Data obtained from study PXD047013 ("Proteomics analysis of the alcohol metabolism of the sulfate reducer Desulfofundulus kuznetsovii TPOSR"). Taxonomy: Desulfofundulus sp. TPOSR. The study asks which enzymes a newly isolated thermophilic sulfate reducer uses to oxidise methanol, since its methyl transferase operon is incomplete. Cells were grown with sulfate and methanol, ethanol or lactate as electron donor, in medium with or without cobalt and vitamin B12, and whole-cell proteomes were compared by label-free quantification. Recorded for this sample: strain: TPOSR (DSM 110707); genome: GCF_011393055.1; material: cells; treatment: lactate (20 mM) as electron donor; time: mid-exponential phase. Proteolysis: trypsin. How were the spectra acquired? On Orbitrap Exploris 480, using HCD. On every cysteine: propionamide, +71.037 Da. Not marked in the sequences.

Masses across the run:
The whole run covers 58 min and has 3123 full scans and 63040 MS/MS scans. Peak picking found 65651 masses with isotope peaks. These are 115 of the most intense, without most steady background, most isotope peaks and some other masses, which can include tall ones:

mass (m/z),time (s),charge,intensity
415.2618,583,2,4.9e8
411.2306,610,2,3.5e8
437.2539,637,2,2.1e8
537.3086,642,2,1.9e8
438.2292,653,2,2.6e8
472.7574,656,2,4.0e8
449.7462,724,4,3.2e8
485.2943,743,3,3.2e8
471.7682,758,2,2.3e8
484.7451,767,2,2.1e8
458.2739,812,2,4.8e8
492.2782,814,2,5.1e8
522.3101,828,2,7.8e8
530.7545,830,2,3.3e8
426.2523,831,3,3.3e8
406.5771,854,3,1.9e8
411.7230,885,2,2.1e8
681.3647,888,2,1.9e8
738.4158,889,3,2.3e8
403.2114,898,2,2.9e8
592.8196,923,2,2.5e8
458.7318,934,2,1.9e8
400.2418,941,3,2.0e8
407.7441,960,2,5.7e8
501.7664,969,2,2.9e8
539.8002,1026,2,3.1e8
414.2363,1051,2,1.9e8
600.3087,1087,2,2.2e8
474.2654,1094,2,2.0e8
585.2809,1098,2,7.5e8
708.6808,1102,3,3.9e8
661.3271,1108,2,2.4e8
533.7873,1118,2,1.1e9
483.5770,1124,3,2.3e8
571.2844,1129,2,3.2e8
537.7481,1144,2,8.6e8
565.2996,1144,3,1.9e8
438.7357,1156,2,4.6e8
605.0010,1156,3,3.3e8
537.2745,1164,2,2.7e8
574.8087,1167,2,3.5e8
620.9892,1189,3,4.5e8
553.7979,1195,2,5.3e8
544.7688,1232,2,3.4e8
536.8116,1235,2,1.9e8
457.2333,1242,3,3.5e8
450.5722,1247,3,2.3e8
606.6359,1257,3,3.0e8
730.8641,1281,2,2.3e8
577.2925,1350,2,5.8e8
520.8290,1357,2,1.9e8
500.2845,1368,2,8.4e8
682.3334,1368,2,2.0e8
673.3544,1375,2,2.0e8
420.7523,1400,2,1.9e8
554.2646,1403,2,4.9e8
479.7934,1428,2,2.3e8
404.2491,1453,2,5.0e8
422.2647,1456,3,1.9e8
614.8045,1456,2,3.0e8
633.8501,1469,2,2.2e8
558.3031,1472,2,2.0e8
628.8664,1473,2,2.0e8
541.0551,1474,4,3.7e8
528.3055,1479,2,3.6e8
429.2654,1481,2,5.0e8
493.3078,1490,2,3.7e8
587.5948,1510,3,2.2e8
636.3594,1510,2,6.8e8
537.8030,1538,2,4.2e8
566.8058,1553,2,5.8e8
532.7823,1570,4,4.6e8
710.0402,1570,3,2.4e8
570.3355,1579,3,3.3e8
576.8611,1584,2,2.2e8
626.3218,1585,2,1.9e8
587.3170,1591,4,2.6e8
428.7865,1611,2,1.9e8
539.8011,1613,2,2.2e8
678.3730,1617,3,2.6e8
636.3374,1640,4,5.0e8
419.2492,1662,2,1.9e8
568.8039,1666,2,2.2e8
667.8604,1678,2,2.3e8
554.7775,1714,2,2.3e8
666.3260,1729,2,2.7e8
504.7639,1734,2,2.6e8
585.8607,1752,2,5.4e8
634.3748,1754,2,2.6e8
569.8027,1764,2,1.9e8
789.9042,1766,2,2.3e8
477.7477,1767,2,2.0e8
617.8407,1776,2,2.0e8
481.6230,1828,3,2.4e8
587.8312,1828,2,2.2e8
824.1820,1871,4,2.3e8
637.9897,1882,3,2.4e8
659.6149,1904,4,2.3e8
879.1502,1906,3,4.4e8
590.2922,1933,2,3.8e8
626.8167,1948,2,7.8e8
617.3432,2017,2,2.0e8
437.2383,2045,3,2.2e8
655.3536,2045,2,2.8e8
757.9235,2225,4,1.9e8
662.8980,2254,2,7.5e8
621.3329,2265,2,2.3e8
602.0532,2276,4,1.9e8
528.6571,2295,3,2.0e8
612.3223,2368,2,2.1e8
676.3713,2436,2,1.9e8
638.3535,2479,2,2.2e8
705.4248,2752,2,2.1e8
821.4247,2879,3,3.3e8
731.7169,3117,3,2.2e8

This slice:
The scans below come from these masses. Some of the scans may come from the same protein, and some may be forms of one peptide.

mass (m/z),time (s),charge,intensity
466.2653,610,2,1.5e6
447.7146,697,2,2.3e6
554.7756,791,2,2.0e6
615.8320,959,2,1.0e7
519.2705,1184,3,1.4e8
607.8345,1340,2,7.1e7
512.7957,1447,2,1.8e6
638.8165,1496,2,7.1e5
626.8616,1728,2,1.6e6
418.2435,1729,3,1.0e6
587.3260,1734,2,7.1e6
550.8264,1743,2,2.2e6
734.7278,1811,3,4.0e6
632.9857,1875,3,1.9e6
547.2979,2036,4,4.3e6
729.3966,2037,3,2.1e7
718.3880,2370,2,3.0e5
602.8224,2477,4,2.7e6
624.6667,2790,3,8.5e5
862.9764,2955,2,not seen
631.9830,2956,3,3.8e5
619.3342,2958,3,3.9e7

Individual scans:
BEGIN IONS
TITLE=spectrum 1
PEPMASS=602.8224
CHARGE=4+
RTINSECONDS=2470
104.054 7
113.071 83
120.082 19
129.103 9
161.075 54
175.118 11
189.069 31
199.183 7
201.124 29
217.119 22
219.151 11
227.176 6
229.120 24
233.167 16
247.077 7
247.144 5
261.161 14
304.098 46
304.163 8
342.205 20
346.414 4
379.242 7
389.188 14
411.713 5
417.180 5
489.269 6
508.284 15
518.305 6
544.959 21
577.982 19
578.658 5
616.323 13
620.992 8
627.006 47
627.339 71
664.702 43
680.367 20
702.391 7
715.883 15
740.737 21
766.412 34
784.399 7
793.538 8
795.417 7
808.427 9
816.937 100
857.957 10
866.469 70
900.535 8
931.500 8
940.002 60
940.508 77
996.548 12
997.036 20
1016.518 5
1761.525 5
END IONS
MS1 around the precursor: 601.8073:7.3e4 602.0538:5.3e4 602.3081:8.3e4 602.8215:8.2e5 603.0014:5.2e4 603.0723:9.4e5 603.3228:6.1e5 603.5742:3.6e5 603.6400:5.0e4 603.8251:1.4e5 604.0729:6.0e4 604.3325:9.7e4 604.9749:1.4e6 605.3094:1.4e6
Call: GMDIIFVTTAKTDEEARELLR [almost certain]
Interpreted peaks: y(14)^2+ = 816.937; y(16)^2+ iso1 = 940.508; y(16)^3+ iso1 = 627.339; y(15)^2+ = 866.469; y(16)^2+ = 940.002; a(2) = 161.075; y(16)^3+ = 627.006; b(3) = 304.098; y(17)^3+ = 664.702; y(13)^2+ = 766.412; b(2) = 189.069; int(VT) = 201.124; int(DI) = 229.120; y(14)^3+ = 544.959; y(19)^3+ = 740.737; y(11)^2+ = 680.367; int(DII) = 342.205; Imm-F = 120.082; y(15)^3+ = 577.982; int(IF-28) = 233.167; y(12)^2+ = 715.883; y(8)^2+ = 508.284; int(IF) = 261.161; a(4) = 389.188; y(10)^2+ = 616.323; y(17)^2+ = 996.548; int(FV-28) = 219.151; y(1) = 175.118; y(15)-17^2+ = 857.957; y(14)-17^2+ = 808.427; y(16)-17^2+ = 931.500; Imm-M = 104.054; y(6)^2+ = 379.242; int(II-28) = 199.183; int(MD) = 247.077; y(18)^3+ = 702.391; int(II) = 227.176; int(FV) = 247.144; b(4) = 417.180

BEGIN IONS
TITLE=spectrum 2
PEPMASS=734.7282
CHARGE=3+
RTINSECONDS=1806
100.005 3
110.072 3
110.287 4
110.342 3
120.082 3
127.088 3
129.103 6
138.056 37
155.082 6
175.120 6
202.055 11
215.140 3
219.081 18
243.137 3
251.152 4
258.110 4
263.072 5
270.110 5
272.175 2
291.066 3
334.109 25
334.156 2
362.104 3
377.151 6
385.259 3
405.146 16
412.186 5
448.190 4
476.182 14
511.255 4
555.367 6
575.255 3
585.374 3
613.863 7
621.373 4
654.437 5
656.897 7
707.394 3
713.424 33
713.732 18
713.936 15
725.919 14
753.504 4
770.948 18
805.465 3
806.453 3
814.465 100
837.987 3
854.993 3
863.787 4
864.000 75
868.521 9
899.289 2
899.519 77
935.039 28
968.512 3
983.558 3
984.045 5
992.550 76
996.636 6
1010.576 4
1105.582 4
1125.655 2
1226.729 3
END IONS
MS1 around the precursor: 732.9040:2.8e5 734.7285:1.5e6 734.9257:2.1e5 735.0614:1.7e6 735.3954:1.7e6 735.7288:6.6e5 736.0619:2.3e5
Call: AM[Oxidation]DAAVSDLATITGQRPVITR [almost certain]
Interpreted peaks: y(15)^2+ = 814.465; y(17)^2+ = 899.519; y(19)^2+ = 992.550; y(16)^2+ = 864.000; y(18)^2+ = 935.039; b(3) = 334.109; b(2) = 219.081; y(14)^2+ = 770.948; b(4) = 405.146; b(5) = 476.182; y(12)^2+ = 656.897; b(2)-64 = 155.082; y(1) = 175.120; a(4) = 377.151; int(M[Oxidation]D) = 263.072; y(19)-17^2+ = 984.045; b(3)-64 = 270.110; b(5)-64 = 412.186; a(5) = 448.190; int(DAA) = 258.110; y(9)-17 = 1010.576; y(11)^2+ = 621.373; b(6)-64 = 511.255; int(TI) = 215.140; b(6) = 575.255; y(5) = 585.374; y(16)-18^2+ = 854.993; y(15)-18^2+ = 805.465
Likely interfering peptide: ELTEKDVVGILPR (2+), giving b(2) = 243.137; y(2) = 272.175; y(3) = 385.259; y(5) = 555.367; y(6) = 654.437; y(7) = 753.504

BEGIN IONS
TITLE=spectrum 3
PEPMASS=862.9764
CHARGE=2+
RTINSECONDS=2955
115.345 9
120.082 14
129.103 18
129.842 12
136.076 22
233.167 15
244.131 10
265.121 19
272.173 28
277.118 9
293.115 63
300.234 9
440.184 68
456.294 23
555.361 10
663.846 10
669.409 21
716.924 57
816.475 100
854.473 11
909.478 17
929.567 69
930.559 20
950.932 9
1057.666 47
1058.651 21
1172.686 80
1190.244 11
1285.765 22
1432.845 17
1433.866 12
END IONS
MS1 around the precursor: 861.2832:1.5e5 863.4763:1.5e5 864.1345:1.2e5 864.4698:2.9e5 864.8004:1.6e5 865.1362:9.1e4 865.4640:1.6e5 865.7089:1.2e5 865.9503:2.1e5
Call: YEFIDKLFNVALPR [almost certain]
Interpreted peaks: y(7) = 816.475; y(10) = 1172.686; y(8) = 929.567; b(3) = 440.184; b(2) = 293.115; y(12)^2+ = 716.924; y(9) = 1057.666; y(2) = 272.173; y(4) = 456.294; Imm-Y = 136.076; y(11) = 1285.765; y(6) = 669.409; a(2) = 265.121; y(12) = 1432.845; b(7) = 909.478; Imm-F = 120.082; precursor-17^2+ = 854.473; y(5) = 555.361; int(DK) = 244.131; int(EF) = 277.118

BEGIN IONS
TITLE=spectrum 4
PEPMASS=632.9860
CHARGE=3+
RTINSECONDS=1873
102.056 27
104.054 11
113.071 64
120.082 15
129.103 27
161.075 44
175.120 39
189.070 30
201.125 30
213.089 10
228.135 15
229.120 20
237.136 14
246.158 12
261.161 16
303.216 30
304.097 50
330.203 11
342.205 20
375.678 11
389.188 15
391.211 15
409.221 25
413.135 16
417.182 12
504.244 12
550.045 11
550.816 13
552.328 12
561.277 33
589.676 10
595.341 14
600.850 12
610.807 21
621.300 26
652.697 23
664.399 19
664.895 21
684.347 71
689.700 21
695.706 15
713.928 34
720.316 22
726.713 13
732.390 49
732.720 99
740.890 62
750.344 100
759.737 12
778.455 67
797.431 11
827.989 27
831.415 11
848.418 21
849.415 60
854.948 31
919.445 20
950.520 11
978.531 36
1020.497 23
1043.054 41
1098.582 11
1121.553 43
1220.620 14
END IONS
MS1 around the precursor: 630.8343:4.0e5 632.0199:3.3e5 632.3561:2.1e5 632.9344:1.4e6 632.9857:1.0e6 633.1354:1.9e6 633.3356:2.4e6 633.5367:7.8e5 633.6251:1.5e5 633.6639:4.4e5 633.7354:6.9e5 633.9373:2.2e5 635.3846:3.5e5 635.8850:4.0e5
Against scan 1, this peptide measures about 511.32 Da lighter. Shared peaks include that scan's b(2), b(3), b(4) and y(1). Moved by the same mass, divided by the ion's charge: scan 1's y(14)^2+ to 561.277 (y(10)^2+ here), y(15)^2+ to 610.807 (y(11)^2+ here), y(16)^2+ to 684.347 (y(12)^2+ here), y(17)^2+ to 740.890 (y(13)^2+ here).
Call: GMDIIFVTTAKTDEEAR [almost certain]
Interpreted peaks: y(12)^2+ = 684.347; y(13)^2+ = 740.890; b(3) = 304.097; a(2) = 161.075; y(10) = 1121.553; y(1) = 175.120; y(10)^2+ = 561.277; y(15)^2+ = 854.948; b(2) = 189.070; Imm-E = 102.056; y(9) = 1020.497; y(6) = 720.316; y(7) = 848.418; y(11)^2+ = 610.807; y(8) = 919.445; int(DII) = 342.205; a(4) = 389.188; Imm-F = 120.082; y(11) = 1220.620; y(4) = 504.244; b(4) = 417.182; y(2) = 246.158; y(14)^2+ = 797.431; Imm-M = 104.054
Likely interfering peptide: HVATPDEVVQEGDEVEVKVLNVDRAEKR (5+), giving b(2) = 237.136; y(2) = 303.216; b(4) = 409.221; b(6) = 621.300; b(7) = 750.344; b(8) = 849.415

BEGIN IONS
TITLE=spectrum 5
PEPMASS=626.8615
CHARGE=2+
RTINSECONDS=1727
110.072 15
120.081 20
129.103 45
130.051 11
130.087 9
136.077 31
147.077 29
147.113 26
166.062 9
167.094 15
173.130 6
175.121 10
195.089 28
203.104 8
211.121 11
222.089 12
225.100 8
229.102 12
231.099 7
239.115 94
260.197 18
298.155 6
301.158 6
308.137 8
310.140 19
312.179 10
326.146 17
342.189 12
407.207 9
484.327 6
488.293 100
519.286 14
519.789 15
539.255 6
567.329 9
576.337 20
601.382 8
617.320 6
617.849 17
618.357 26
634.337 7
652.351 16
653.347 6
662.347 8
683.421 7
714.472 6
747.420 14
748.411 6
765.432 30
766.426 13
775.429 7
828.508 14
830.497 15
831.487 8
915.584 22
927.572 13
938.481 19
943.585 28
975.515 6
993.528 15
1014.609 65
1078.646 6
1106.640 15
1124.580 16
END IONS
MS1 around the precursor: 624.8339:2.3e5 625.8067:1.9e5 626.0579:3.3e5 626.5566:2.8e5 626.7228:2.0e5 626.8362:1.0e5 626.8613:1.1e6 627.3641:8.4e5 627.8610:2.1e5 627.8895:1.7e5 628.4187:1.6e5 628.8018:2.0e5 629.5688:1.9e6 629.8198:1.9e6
Call: THSVNLLPMIK [almost certain]
Interpreted peaks: y(4) = 488.293; b(2) = 239.115; y(9) = 1014.609; y(1)-18 = 129.103; b(7) = 765.432; y(1) = 147.113; precursor-17^2+ = 618.357; y(10)^2+ = 576.337; y(2) = 260.197; b(3) = 326.146; precursor-18^2+ = 617.849; b(6) = 652.351; Imm-H = 110.072; b(9) = 993.528; y(7) = 828.508; b(7)-18 = 747.420; y(8) = 927.572; int(PM) = 229.102; int(LPM) = 342.189; a(2) = 211.121; y(1)-17 = 130.087; y(10)-18^2+ = 567.329; b(4)-18 = 407.207; y(5) = 601.382; b(3)-18 = 308.137; int(HS) = 225.100; b(6)-18 = 634.337; y(6) = 714.472; b(9)-18 = 975.515; b(5) = 539.255; b(7)-17 = 748.411; a(3) = 298.155

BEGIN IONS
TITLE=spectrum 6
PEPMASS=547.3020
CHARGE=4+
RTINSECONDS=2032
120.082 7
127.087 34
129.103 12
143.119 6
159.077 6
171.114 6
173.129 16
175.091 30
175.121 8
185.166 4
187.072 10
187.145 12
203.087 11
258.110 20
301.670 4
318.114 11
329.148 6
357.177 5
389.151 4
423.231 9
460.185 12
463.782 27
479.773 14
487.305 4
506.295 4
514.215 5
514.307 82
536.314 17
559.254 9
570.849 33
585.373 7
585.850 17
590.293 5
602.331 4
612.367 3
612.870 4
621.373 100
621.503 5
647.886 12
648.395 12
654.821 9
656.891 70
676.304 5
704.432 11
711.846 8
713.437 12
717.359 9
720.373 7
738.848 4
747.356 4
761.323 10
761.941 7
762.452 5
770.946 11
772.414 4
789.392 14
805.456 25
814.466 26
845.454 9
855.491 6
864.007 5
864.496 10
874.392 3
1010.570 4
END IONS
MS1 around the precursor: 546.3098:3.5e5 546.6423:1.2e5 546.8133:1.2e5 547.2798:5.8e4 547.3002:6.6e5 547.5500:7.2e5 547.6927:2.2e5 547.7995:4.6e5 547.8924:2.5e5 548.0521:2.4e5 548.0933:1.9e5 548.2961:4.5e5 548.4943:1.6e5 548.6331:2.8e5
Against scan 2, this peptide measures about 15.98 Da lighter. Shared peaks include that scan's y(1), y(5), y(11)^2+, y(12)^2+, y(14)^2+, y(15)^2+ and y(16)^2+.
Call: AMDAAVSDLATITGQRPVITR [highly likely]
Interpreted peaks: y(11)^2+ = 621.373; y(9)^2+ = 514.307; y(12)^2+ = 656.891; y(10)^2+ = 570.849; a(2) = 175.091; y(8)^2+ = 463.782; y(15)^2+ = 814.466; y(15)-18^2+ = 805.456; int(DAA) = 258.110; b(5) = 460.185; y(13)^2+ = 713.437; y(12)-18^2+ = 647.886; y(13)-18^2+ = 704.432; y(14)^2+ = 770.946; b(3) = 318.114; b(2) = 203.087; int(DA) = 187.072; b(8) = 761.323; b(6) = 559.254; y(1) = 175.121; y(5) = 585.373; y(14)-18^2+ = 761.941; int(TG) = 159.077; int(AV) = 171.114; int(AV-28) = 143.119; y(16)-17^2+ = 855.491; y(16)^2+ = 864.007; int(DAAV) = 357.177; y(11)-17^2+ = 612.870; y(9)-17 = 1010.570; b(4) = 389.151; y(11)-18^2+ = 612.367; b(9) = 874.392
Likely interfering peptide: RPDGSYIKFDENAAVIIKDDKSPR (5+), giving y(4) = 487.305; y(5) = 602.331; b(6) = 676.304; y(6) = 717.359; b(7) = 789.392; y(7) = 845.454

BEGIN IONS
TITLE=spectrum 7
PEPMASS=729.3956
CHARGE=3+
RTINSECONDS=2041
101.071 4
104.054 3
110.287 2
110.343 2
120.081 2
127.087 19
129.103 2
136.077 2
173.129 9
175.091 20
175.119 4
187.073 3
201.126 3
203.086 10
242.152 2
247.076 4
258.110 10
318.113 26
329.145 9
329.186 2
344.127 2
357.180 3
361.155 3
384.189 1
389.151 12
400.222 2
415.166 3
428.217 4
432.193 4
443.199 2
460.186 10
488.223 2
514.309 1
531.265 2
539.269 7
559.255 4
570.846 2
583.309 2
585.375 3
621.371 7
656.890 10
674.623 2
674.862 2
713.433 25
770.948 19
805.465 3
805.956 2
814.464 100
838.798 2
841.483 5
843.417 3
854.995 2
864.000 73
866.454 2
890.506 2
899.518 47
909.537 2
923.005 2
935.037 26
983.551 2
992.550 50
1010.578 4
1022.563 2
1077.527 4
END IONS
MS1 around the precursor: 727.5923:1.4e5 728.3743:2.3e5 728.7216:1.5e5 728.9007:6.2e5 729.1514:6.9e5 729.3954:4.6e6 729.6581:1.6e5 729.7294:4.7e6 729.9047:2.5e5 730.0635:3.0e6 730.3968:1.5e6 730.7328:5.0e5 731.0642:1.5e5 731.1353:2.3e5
The same neutral mass as scan 6, at another charge and at about the same time. Shared peaks include scan 6's y(9)^2+, y(10)^2+, y(11)^2+, y(12)^2+, y(13)^2+, y(14)^2+, y(15)^2+ and y(16)^2+.
Call: AMDAAVSDLATITGQRPVITR [almost certain]
Interpreted peaks: y(15)^2+ = 814.464; y(16)^2+ = 864.000; y(19)^2+ = 992.550; y(17)^2+ = 899.518; b(3) = 318.113; y(18)^2+ = 935.037; y(13)^2+ = 713.433; a(2) = 175.091; y(14)^2+ = 770.948; b(4) = 389.151; y(12)^2+ = 656.890; b(5) = 460.186; b(2) = 203.086; int(DAA) = 258.110; y(11)^2+ = 621.371; y(1) = 175.119; int(MD) = 247.076; Imm-Q = 101.071; a(5) = 432.193; y(9)-17 = 1010.578; b(6) = 559.255; int(DA) = 187.073; a(4) = 361.155; y(5) = 585.375; int(DAAV) = 357.180; y(15)-18^2+ = 805.465; Imm-M = 104.054; y(19)-18^2+ = 983.551; y(8)-17 = 909.537; y(15)-17^2+ = 805.956; y(16)-18^2+ = 854.995; int(AAV) = 242.152; a(6) = 531.265; y(10)^2+ = 570.846; int(ITGQ) = 400.222; y(17)-18^2+ = 890.506; int(AAVS) = 329.186; y(9)^2+ = 514.309

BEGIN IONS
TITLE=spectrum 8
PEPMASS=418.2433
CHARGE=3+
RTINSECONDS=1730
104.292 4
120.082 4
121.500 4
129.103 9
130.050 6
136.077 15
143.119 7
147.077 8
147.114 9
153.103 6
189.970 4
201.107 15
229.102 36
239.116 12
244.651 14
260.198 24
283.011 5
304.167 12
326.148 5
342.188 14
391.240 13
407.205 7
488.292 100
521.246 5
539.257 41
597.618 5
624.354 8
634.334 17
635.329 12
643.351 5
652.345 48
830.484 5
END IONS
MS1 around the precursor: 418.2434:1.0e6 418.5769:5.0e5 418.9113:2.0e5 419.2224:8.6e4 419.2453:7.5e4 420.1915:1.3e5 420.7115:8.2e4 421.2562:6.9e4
The same neutral mass as scan 5, in a different charge state and at about the same time. Recurring here: scan 5's b(2), b(3), b(5), b(6), y(1), y(2) and y(4).
Call: THSVNLLPMIK [almost certain]
Interpreted peaks: y(4) = 488.292; b(6) = 652.345; b(5) = 539.257; int(PM) = 229.102; y(2) = 260.198; b(6)-18 = 634.334; int(PM-28) = 201.107; int(LPM) = 342.188; y(4)^2+ = 244.651; y(3) = 391.240; b(2) = 239.116; y(1) = 147.114; y(1)-18 = 129.103; a(6) = 624.354; b(4)-18 = 407.205; b(3) = 326.148; b(5)-18 = 521.246

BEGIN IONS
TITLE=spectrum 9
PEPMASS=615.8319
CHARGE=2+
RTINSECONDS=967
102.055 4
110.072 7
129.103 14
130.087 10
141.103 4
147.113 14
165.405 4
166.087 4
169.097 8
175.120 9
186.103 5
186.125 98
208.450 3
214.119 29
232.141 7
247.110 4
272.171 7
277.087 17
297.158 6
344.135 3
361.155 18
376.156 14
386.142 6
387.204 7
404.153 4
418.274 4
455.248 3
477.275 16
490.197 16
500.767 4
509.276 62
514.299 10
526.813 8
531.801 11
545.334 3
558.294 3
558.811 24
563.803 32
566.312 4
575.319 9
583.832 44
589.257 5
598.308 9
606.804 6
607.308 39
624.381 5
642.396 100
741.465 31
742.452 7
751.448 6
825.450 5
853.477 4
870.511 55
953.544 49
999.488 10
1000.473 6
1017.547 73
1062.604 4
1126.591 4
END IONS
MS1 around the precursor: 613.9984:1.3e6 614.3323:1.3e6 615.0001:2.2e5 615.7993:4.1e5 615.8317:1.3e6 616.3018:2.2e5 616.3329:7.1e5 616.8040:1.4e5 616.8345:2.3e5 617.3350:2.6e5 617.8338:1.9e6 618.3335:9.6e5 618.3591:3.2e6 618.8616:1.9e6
Call: NVM[Oxidation]EVPRLEK [almost certain]
Interpreted peaks: y(5) = 642.396; a(2) = 186.125; y(8) = 1017.547; y(8)^2+ = 509.276; y(7) = 870.511; y(8)-64 = 953.544; precursor-64^2+ = 583.832; y(6) = 741.465; b(2) = 214.119; y(9)^2+ = 558.811; b(3) = 361.155; int(M[Oxidation]E) = 277.087; b(4) = 490.197; y(8)-64^2+ = 477.275; int(VM[Oxidation]E) = 376.156; y(1)-18 = 129.103; y(1) = 147.113; y(1)-17 = 130.087; y(9)-64^2+ = 526.813; b(3)-64 = 297.158; y(5)-18 = 624.381; y(7)-17 = 853.477; Imm-E = 102.055; y(8)-17^2+ = 500.767; int(VM[Oxidation]) = 247.110

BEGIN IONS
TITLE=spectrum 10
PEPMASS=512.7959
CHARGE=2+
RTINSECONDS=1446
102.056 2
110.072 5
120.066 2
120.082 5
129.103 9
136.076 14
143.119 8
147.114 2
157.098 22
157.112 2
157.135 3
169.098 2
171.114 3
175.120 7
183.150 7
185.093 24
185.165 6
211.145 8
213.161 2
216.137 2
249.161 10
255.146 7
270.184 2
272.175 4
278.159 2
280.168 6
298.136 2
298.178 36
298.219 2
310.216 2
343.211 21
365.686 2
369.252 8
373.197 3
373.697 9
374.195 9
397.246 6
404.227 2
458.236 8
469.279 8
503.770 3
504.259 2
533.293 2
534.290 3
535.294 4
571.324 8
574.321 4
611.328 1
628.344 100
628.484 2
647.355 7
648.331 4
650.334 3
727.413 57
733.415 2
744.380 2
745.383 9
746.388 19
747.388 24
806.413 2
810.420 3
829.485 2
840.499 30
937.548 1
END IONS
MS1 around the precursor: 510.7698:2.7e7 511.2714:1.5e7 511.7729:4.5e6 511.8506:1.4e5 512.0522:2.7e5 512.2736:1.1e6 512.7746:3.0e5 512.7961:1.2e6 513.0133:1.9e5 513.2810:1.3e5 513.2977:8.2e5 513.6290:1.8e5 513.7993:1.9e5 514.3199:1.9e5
Call: SPLVGLDAPR [almost certain]
Interpreted peaks: y(6) = 628.344; y(7) = 727.413; b(3) = 298.178; y(8) = 840.499; b(2) = 185.093; a(2) = 157.098; y(3) = 343.211; y(5) = 571.324; y(4) = 458.236; y(9)^2+ = 469.279; int(PL) = 211.145; int(GL-28) = 143.119; a(4) = 369.252; y(1) = 175.120; int(PL-28) = 183.150; y(2)-17 = 255.146; int(LV-28) = 185.165; b(3)-18 = 280.168; b(4) = 397.246; y(2) = 272.175; int(GL) = 171.114; int(AP) = 169.098; int(LV) = 213.161; a(3) = 270.184; int(PLV) = 310.216; y(9) = 937.548

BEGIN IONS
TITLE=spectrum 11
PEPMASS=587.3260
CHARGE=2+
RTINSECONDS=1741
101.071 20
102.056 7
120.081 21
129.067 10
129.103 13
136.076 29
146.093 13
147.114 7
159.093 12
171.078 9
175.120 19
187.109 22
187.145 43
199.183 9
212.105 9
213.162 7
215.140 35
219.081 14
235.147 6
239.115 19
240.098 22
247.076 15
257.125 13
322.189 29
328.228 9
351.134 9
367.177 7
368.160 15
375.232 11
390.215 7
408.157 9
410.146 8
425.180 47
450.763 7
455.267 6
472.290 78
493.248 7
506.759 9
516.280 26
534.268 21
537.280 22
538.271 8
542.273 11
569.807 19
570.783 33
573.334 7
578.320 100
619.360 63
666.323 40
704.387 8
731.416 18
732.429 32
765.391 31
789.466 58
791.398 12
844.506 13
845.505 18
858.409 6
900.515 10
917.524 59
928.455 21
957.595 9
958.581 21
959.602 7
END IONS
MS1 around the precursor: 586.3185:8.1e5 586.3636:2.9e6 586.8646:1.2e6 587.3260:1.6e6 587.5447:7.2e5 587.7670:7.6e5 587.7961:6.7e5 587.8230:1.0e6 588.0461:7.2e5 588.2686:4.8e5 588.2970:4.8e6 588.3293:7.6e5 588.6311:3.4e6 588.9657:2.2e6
Call: QQQGLFPSIR [almost certain]
Interpreted peaks: precursor-18^2+ = 578.320; y(4) = 472.290; y(5) = 619.360; y(8) = 917.524; y(7) = 789.466; b(4)-17 = 425.180; b(5)-18 = 537.280; b(2)-17 = 240.098; Imm-F = 120.081; a(1) = 101.071; b(2)-18 = 239.115; y(1) = 175.120; b(3)-17 = 368.160; b(2) = 257.125; y(3) = 375.232; b(3)-18 = 367.177; y(4)-17 = 455.267
Likely interfering peptide: DMYVEFGGTR (2+), giving b(2) = 247.076; y(4) = 390.215; y(6) = 666.323; y(7) = 765.391; y(8) = 928.455

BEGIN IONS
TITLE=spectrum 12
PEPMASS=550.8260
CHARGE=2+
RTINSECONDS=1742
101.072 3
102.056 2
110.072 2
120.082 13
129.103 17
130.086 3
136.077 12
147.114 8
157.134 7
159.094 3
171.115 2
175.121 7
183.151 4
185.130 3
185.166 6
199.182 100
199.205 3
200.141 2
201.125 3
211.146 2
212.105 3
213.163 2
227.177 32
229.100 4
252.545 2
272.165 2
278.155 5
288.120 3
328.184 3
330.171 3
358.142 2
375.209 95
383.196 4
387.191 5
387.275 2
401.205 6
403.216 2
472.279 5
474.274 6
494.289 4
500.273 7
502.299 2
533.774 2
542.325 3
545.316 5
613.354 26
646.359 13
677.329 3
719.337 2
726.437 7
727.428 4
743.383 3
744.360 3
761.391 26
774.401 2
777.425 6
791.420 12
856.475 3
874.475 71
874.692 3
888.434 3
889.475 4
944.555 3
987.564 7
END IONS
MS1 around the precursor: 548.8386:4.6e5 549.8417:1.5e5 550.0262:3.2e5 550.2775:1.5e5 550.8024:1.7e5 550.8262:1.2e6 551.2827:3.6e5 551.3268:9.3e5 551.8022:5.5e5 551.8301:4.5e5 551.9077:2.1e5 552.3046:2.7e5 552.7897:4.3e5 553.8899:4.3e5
Call: LILDTAVPMK [almost certain]
Interpreted peaks: a(2) = 199.182; y(3) = 375.209; y(8) = 874.475; b(2) = 227.177; y(7) = 761.391; y(1)-18 = 129.103; y(6) = 646.359; y(1) = 147.114; y(9) = 987.564; b(7) = 726.437; y(4) = 474.274; int(LDTA) = 401.205; y(2) = 278.155; int(DTAV) = 387.191; y(5) = 545.316; int(PM) = 229.100; y(9)^2+ = 494.289; int(LDT) = 330.171; y(7)-18 = 743.383; y(1)-17 = 130.086; y(7)-17 = 744.360; int(DTA) = 288.120; int(AV) = 171.115

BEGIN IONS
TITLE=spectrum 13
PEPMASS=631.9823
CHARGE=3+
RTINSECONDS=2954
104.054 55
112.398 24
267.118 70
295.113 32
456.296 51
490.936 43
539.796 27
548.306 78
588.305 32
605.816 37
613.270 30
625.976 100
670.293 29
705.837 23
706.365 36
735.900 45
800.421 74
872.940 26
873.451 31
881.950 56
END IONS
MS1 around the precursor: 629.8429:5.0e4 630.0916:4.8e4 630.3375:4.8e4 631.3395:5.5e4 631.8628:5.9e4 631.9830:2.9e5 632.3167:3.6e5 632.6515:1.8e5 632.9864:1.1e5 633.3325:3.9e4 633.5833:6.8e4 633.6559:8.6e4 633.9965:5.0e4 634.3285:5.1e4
Call: MYEFIDKLFNVALPR with a calcium ion in place of two protons (+37.947 Da) (unlocalised) [highly likely]
Interpreted peaks: precursor-18^3+ = 625.976; y(13)^2+ = 800.421; a(2) = 267.118; y(14)^2+ = 881.950; Imm-M = 104.054; y(4) = 456.296; y(12)^2+ = 735.900; y(12)^3+ = 490.936; y(10)^2+ = 605.816; y(14)^3+ = 588.305; b(2) = 295.113; y(14)-17^2+ = 873.451; b(9)^2+ = 613.270; b(10)^2+ = 670.293; y(14)-18^2+ = 872.940

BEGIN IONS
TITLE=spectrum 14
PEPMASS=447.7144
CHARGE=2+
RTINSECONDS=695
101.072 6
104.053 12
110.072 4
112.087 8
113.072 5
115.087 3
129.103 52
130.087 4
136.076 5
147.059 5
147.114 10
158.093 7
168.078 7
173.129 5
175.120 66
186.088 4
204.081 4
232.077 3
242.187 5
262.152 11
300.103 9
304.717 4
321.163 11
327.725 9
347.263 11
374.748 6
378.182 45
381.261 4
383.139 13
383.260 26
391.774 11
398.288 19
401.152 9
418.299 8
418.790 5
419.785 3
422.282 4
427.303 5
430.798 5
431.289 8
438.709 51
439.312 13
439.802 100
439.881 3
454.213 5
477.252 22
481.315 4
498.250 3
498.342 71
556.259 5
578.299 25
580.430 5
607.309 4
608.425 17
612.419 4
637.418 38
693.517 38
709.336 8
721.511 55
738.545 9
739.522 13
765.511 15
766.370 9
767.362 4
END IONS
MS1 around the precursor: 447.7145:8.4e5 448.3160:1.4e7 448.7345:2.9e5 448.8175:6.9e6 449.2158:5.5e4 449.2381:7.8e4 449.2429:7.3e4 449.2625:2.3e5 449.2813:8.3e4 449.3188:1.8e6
Call: QGMTVGCK [almost certain]
Interpreted peaks: y(1)-18 = 129.103; precursor-18^2+ = 438.709; y(3) = 378.182; y(5) = 578.299; y(4) = 477.252; Imm-M = 104.053; y(2) = 321.163; y(1) = 147.114; b(3)-17 = 300.103; y(7) = 766.370; b(4)-17 = 401.152; y(6) = 709.336; a(2) = 158.093; b(2)-18 = 168.078; a(1) = 101.072; b(6)-18 = 556.259; b(2) = 186.088; y(1)-17 = 130.087

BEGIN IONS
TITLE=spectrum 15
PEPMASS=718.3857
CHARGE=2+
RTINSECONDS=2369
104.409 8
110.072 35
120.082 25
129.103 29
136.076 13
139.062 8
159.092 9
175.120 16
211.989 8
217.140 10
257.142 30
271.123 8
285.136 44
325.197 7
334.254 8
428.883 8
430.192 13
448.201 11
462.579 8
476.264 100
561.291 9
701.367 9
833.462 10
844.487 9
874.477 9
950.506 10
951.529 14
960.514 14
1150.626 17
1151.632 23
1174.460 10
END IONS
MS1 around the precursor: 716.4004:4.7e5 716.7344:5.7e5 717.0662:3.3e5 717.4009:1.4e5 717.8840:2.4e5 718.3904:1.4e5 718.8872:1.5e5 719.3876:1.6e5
Call: HFYLLGLDPGFR at M+1 [almost certain]
Interpreted peaks: y(4) = 476.264; b(2) = 285.136; Imm-H = 110.072; a(2) = 257.142; Imm-F = 120.082; y(10) iso1 = 1151.632; y(10) = 1150.626; y(1) = 175.120; b(3)-18 = 430.192; Imm-Y = 136.076; b(3) = 448.201; y(8) = 874.477; b(4) = 561.291; b(7) = 844.487

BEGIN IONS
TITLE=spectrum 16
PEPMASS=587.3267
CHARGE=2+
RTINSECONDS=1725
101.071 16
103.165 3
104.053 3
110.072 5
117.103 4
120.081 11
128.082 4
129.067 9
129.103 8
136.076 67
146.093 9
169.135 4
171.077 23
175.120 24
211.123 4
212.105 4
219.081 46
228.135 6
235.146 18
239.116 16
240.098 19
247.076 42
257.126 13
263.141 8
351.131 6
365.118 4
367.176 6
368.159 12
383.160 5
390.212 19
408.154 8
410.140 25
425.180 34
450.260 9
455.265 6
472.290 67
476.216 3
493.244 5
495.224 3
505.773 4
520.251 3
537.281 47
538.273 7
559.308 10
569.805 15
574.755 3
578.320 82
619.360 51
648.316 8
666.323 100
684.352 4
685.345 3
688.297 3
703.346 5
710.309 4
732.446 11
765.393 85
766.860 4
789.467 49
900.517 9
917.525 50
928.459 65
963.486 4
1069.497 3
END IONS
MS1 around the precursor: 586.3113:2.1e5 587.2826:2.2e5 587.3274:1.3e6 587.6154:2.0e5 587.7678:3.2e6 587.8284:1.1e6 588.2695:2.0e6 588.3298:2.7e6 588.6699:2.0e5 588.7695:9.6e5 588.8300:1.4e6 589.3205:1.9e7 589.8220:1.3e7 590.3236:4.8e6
Same precursor as scan 11 and at about the same time. Shared peaks include scan 11's b(2), y(1), y(4), y(5), y(7) and y(8).
Call: QQQGLFPSIR [almost certain]
Interpreted peaks: precursor-18^2+ = 578.320; y(4) = 472.290; y(5) = 619.360; y(8) = 917.525; y(7) = 789.467; b(5)-18 = 537.281; b(4)-17 = 425.180; y(1) = 175.120; b(2)-17 = 240.098; a(1) = 101.071; b(2)-18 = 239.116; b(2) = 257.126; b(3)-17 = 368.159; Imm-F = 120.081; y(6) = 732.446; y(8)-18^2+ = 450.260; b(3)-18 = 367.176; y(4)-17 = 455.265; b(6)-18 = 684.352
Likely interfering peptide: DMYVEFGGTR (2+), giving b(2) = 247.076; y(4) = 390.212; b(3) = 410.140; y(6) = 666.323; y(7) = 765.393; y(8) = 928.459

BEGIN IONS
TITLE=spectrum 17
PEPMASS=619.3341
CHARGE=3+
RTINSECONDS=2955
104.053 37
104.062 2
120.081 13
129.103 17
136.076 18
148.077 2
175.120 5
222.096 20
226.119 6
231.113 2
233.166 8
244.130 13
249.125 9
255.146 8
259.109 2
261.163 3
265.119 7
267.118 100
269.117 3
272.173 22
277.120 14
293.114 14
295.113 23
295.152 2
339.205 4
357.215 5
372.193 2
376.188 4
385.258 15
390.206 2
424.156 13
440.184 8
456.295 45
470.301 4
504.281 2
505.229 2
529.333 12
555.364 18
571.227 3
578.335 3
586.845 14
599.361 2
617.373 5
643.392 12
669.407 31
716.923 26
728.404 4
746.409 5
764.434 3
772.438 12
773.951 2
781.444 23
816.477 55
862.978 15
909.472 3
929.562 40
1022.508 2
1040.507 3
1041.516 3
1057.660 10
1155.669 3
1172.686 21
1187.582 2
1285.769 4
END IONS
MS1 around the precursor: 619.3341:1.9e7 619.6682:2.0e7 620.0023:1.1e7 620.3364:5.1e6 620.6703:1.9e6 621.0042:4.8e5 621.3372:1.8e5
Against scan 13, the neutral mass is about 37.94 Da lighter. Shared peaks include scan 13's b(2) and y(4). Shifted by that mass, divided by the ion's charge: that scan's y(10)^2+ to 586.845, y(12)^2+ to 716.923, y(13)^2+ to 781.444, y(14)^2+ to 862.978.
Call: MYEFIDKLFNVALPR [almost certain]
Interpreted peaks: a(2) = 267.118; y(7) = 816.477; y(4) = 456.295; y(8) = 929.562; Imm-M = 104.053; y(6) = 669.407; y(12)^2+ = 716.923; b(2) = 295.113; y(13)^2+ = 781.444; y(2) = 272.173; y(10) = 1172.686; y(5) = 555.364; Imm-Y = 136.076; y(14)^2+ = 862.978; y(3) = 385.258; y(10)^2+ = 586.845; int(EF) = 277.120; int(YE) = 293.114; b(3) = 424.156; int(DK) = 244.130; Imm-F = 120.081; y(11)^2+ = 643.392; y(13)-18^2+ = 772.438; y(9)^2+ = 529.333; y(9) = 1057.660; int(EF-28) = 249.125; int(FI-28) = 233.166; int(YEF) = 440.184; y(2)-17 = 255.146; int(YE-28) = 265.119; int(IDK) = 357.215; y(1) = 175.120; int(IDKL) = 470.301; y(11) = 1285.769; int(FID) = 376.188; int(FI) = 261.163; b(4) = 571.227; y(10)-17^2+ = 578.335; int(EF-18) = 259.109; int(EFI) = 390.206; int(EFID) = 505.229; int(FIDK) = 504.281; int(EFI-18) = 372.193; b(9) = 1187.582; b(8)-18 = 1022.508

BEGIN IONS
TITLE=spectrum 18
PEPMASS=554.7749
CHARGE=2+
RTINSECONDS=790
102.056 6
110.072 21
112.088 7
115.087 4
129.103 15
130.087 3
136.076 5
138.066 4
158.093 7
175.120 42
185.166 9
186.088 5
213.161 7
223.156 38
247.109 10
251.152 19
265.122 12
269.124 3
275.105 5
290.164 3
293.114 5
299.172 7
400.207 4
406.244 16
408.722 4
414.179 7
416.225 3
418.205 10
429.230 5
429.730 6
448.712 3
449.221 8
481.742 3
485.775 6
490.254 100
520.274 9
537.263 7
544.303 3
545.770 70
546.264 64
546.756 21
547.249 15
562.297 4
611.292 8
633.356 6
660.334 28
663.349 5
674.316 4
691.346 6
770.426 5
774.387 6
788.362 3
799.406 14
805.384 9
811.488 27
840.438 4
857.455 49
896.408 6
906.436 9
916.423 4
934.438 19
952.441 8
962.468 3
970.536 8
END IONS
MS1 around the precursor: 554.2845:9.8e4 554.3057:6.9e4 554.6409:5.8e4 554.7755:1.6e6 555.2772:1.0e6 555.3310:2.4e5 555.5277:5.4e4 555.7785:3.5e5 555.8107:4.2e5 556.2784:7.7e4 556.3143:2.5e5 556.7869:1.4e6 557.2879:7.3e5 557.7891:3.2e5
Call: EYRLENER [almost certain]
Interpreted peaks: y(7)^2+ = 490.254; precursor-18^2+ = 545.770; precursor-17^2+ = 546.264; y(1) = 175.120; y(5) = 660.334; b(7) = 934.438; y(4) = 547.249; y(6)-17 = 799.406; a(2) = 265.122; y(3) = 418.205; b(6) = 805.384; a(7) = 906.436; b(3) = 449.221; y(1)-17 = 158.093; Imm-R-17 = 112.088; b(5) = 691.346; a(1) = 102.056; b(2)-18 = 275.105; Imm-Y = 136.076; b(2) = 293.114; a(5) = 663.349; y(6)^2+ = 408.722; b(4) = 562.297; b(7)-18 = 916.423; y(6)-17^2+ = 400.207; b(5)-17 = 674.316; y(7)-17^2+ = 481.742; y(7)-17 = 962.468; b(6)-17 = 788.362

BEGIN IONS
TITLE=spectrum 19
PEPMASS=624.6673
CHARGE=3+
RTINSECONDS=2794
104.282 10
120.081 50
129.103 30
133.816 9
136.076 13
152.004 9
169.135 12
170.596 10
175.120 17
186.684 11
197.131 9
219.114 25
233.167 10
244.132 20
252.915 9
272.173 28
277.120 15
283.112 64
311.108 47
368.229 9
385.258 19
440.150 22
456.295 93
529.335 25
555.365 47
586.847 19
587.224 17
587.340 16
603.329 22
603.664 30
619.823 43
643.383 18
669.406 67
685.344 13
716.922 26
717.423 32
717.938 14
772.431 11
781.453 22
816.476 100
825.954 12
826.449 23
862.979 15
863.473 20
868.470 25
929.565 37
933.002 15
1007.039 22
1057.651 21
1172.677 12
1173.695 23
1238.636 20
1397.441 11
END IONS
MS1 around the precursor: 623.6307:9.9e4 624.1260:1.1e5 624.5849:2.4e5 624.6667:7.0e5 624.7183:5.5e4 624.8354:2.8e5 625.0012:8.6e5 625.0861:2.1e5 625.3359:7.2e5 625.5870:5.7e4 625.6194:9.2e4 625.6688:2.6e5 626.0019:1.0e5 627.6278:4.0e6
Against scan 17, this peptide measures about 16.00 Da heavier. The peaks in common include that scan's y(9), y(9)^2+, y(10), y(10)^2+, y(11)^2+, y(12)^2+, y(13)^2+ and y(14)^2+. Shifted by that mass: scan 17's b(2) to 311.108, b(3) to 440.150, b(4) to 587.224.
Call: M[Oxidation]YEFIDKLFNVALPR [almost certain]
Interpreted peaks: y(7) = 816.476; y(4) = 456.295; y(6) = 669.406; a(2) = 283.112; Imm-F = 120.081; b(2) = 311.108; y(5) = 555.365; y(8) = 929.565; y(12)^2+ iso1 = 717.423; precursor-64^3+ iso1 = 603.664; y(2) = 272.173; y(12)^2+ = 716.922; y(9)^2+ = 529.335; y(13)^2+ = 781.453; precursor-64^3+ = 603.329; b(3) = 440.150; y(9) = 1057.651; int(DK) = 244.132; y(3) = 385.258; y(10)^2+ = 586.847; y(11)^2+ = 643.383; y(1) = 175.120; b(4) = 587.224; y(14)^2+ = 862.979; int(EF) = 277.120; Imm-Y = 136.076; y(10) = 1172.677; y(13)-18^2+ = 772.431; y(3)-17 = 368.229

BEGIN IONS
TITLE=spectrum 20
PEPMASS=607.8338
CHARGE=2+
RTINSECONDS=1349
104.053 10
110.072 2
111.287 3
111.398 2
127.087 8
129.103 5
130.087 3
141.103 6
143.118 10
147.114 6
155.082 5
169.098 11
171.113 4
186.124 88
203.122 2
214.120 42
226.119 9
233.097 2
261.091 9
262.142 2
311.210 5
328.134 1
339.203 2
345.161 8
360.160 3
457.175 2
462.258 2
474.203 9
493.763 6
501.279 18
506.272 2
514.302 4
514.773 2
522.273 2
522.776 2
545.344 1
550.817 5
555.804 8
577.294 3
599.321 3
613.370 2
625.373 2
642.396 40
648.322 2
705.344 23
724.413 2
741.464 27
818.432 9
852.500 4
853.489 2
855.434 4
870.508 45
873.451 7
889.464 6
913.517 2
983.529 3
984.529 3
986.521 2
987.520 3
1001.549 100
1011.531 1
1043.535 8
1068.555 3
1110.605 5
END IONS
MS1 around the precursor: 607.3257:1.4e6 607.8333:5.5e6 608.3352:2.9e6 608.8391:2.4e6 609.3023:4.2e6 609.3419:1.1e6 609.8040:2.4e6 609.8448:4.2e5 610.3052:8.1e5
Against scan 9, this peptide measures about 16.00 Da lighter. Recurring here: scan 9's b(2), y(1), y(5), y(6) and y(7). Moved by the same mass, divided by the ion's charge: scan 9's b(3) to 345.161, b(4) to 474.203, y(8) to 1001.549, y(8)^2+ to 501.279, y(9)^2+ to 550.817.
Call: NVMEVPRLEK [almost certain]
Interpreted peaks: y(8) = 1001.549; a(2) = 186.124; y(7) = 870.508; b(2) = 214.120; y(5) = 642.396; y(6) = 741.464; y(8)^2+ = 501.279; Imm-M = 104.053; int(ME) = 261.091; b(4) = 474.203; b(3) = 345.161; y(1) = 147.114; y(1)-18 = 129.103; y(9)^2+ = 550.817; y(7)-18 = 852.500; precursor-17^2+ = 599.321; b(9) = 1068.555; y(8)-17 = 984.529; y(1)-17 = 130.087; int(VME) = 360.160; y(5)-17 = 625.373; y(7)-17 = 853.489; b(4)-17 = 457.175; int(ME-28) = 233.097; y(4) = 545.344; b(3)-17 = 328.134

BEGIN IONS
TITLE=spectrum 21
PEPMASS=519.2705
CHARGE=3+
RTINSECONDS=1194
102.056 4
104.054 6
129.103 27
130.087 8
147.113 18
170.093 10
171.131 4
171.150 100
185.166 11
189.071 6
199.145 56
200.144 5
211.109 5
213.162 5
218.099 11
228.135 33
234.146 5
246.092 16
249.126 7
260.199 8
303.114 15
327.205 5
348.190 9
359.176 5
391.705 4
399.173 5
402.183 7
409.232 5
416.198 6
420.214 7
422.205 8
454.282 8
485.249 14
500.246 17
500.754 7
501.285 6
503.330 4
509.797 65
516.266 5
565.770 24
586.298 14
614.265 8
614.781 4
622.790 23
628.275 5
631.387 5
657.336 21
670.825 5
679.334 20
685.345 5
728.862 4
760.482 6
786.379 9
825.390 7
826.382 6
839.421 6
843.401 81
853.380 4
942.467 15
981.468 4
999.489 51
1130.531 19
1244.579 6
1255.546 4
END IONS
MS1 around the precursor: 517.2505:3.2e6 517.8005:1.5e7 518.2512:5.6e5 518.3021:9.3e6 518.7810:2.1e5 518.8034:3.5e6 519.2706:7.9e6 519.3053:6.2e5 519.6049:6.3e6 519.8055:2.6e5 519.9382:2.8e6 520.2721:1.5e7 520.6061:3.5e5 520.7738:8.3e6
Call: VVINMGVGEATHNSK [almost certain]
Interpreted peaks: a(2) = 171.150; y(8) = 843.401; b(2) = 199.145; y(10) = 999.489; int(IN) = 228.135; y(1)-18 = 129.103; y(11)^2+ = 565.770; y(12)^2+ = 622.790; y(6) = 657.336; y(13)^2+ = 679.334; y(11) = 1130.531; y(1) = 147.113; y(10)^2+ = 500.246; int(NM) = 246.092; y(9) = 942.467; int(NMG) = 303.114; y(4) = 485.249; y(5) = 586.298; int(NM-28) = 218.099; int(VI-28) = 185.166; y(3) = 348.190; y(7) = 786.379; y(8)^2+ = 422.205; y(1)-17 = 130.087; int(NMGV) = 402.183; y(8)-18 = 825.390; int(INMG) = 416.198; Imm-M = 104.054; int(MG) = 189.071; y(12) = 1244.579; int(VIN) = 327.205; int(INM) = 359.176; y(13)-17^2+ = 670.825; int(VI) = 213.162; y(2) = 234.146; y(14)^2+ = 728.862; Imm-E = 102.056

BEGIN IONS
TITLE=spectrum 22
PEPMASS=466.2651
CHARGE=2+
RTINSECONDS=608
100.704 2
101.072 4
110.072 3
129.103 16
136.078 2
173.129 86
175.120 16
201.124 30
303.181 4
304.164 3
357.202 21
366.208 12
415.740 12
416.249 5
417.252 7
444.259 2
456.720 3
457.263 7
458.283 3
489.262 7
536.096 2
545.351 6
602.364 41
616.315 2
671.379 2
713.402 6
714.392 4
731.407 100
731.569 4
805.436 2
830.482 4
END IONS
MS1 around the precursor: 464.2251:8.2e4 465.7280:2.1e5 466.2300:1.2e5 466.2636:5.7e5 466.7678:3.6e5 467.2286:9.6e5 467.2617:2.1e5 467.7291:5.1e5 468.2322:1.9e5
Call: TVEGKLER [almost certain]
Interpreted peaks: y(6) = 731.407; a(2) = 173.129; y(5) = 602.364; b(2) = 201.124; y(6)-18^2+ = 357.202; y(1) = 175.120; y(7)^2+ = 415.740; y(6)^2+ = 366.208; y(3) = 417.252; precursor-18^2+ = 457.263; y(6)-18 = 713.402; y(4) = 545.351; y(6)-17 = 714.392; y(7) = 830.482; y(2) = 304.164

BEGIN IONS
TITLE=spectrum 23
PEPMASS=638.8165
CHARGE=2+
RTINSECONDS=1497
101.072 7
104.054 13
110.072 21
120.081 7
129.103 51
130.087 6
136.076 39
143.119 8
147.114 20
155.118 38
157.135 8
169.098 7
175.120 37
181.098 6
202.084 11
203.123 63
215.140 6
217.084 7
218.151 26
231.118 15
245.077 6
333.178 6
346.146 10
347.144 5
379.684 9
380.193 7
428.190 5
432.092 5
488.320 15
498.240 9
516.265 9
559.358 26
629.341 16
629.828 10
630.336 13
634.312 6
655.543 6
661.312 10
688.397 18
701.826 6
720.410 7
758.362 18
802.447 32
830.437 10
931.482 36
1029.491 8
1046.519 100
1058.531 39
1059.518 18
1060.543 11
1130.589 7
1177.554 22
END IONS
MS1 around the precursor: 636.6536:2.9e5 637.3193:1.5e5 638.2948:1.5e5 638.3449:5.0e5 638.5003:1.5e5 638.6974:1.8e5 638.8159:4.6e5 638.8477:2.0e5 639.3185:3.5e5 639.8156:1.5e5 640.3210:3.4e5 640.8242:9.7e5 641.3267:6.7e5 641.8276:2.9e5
Call: VMDENEASLLR [almost certain]
Interpreted peaks: y(9) = 1046.519; a(2) = 203.123; y(1) = 175.120; y(8) = 931.482; y(7) = 802.447; y(5) = 559.358; y(10) = 1177.554; y(6) = 688.397; y(4) = 488.320; b(2) = 231.118; Imm-M = 104.054; b(3) = 346.146; y(9)-17 = 1029.491; int(DE-28) = 217.084; int(DE) = 245.077

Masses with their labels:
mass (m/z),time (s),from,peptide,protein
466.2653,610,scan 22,TVEGKLER,tRNA threonylcarbamoyladenosine biosynthesis protein TsaB (A0A1M6JM51)
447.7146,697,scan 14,QGMTVGCK,rplE
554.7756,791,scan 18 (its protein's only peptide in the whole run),EYRLENER,mreC (rests on one peptide)
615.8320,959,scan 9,NVM[Oxidation]EVPRLEK,rplE
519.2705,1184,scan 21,VVINMGVGEATHNSK,rplE
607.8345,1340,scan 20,NVMEVPRLEK,rplE
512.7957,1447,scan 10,SPLVGLDAPR,addA
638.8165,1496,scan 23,VMDENEASLLR,addA
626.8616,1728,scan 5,THSVNLLPMIK,tRNA threonylcarbamoyladenosine biosynthesis protein TsaB (A0A1M6JM51)
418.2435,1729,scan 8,THSVNLLPMIK,tRNA threonylcarbamoyladenosine biosynthesis protein TsaB (A0A1M6JM51)
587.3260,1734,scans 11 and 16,QQQGLFPSIR,pyrB
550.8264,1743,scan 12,LILDTAVPMK,pyrB
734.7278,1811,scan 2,AM[Oxidation]DAAVSDLATITGQRPVITR,rplE
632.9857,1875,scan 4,GMDIIFVTTAKTDEEAR,rplE
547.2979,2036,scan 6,AMDAAVSDLATITGQRPVITR,rplE
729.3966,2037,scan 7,AMDAAVSDLATITGQRPVITR,rplE
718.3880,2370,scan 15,HFYLLGLDPGFR at M+1,addA
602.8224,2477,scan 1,GMDIIFVTTAKTDEEARELLR,rplE
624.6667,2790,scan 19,M[Oxidation]YEFIDKLFNVALPR,rplE
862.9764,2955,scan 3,YEFIDKLFNVALPR,rplE
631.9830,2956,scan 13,"MYEFIDKLFNVALPR and a calcium ion in place of two protons (+37.947 Da), position not fixed by the fragments",rplE
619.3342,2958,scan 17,MYEFIDKLFNVALPR,rplE

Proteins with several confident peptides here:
- Scans 1, 2, 3, 4, 6, 7, 9, 13, 14, 17, 19, 20 and 21: 8 peptides of Large ribosomal subunit protein uL5 (rplE, A0A1M6G908, Desulfofundulus thermosubterraneus). These scans cover residues 24-69, 81-88, 96-110 and 151-171 of its 180 residues.
- Scans 5, 8 and 22: 2 peptides of tRNA threonylcarbamoyladenosine biosynthesis protein TsaB (SAMN02745219_02652, A0A1M6JM51, Desulfofundulus thermosubterraneus). These scans cover residues 34-44 and 128-135 of its 234 residues.
- Scans 10, 15 and 23: 3 peptides of ATP-dependent helicase/nuclease subunit A (addA, A0A1M6H9V7, Desulfofundulus thermosubterraneus). These scans cover residues 115-137 and 681-690 of its 1304 residues.
- Scans 11, 12 and 16: 2 peptides of Aspartate carbamoyltransferase (pyrB, A0A1M6BSZ0, Desulfofundulus thermosubterraneus). These scans cover residues 22-31 and 230-239 of its 311 residues.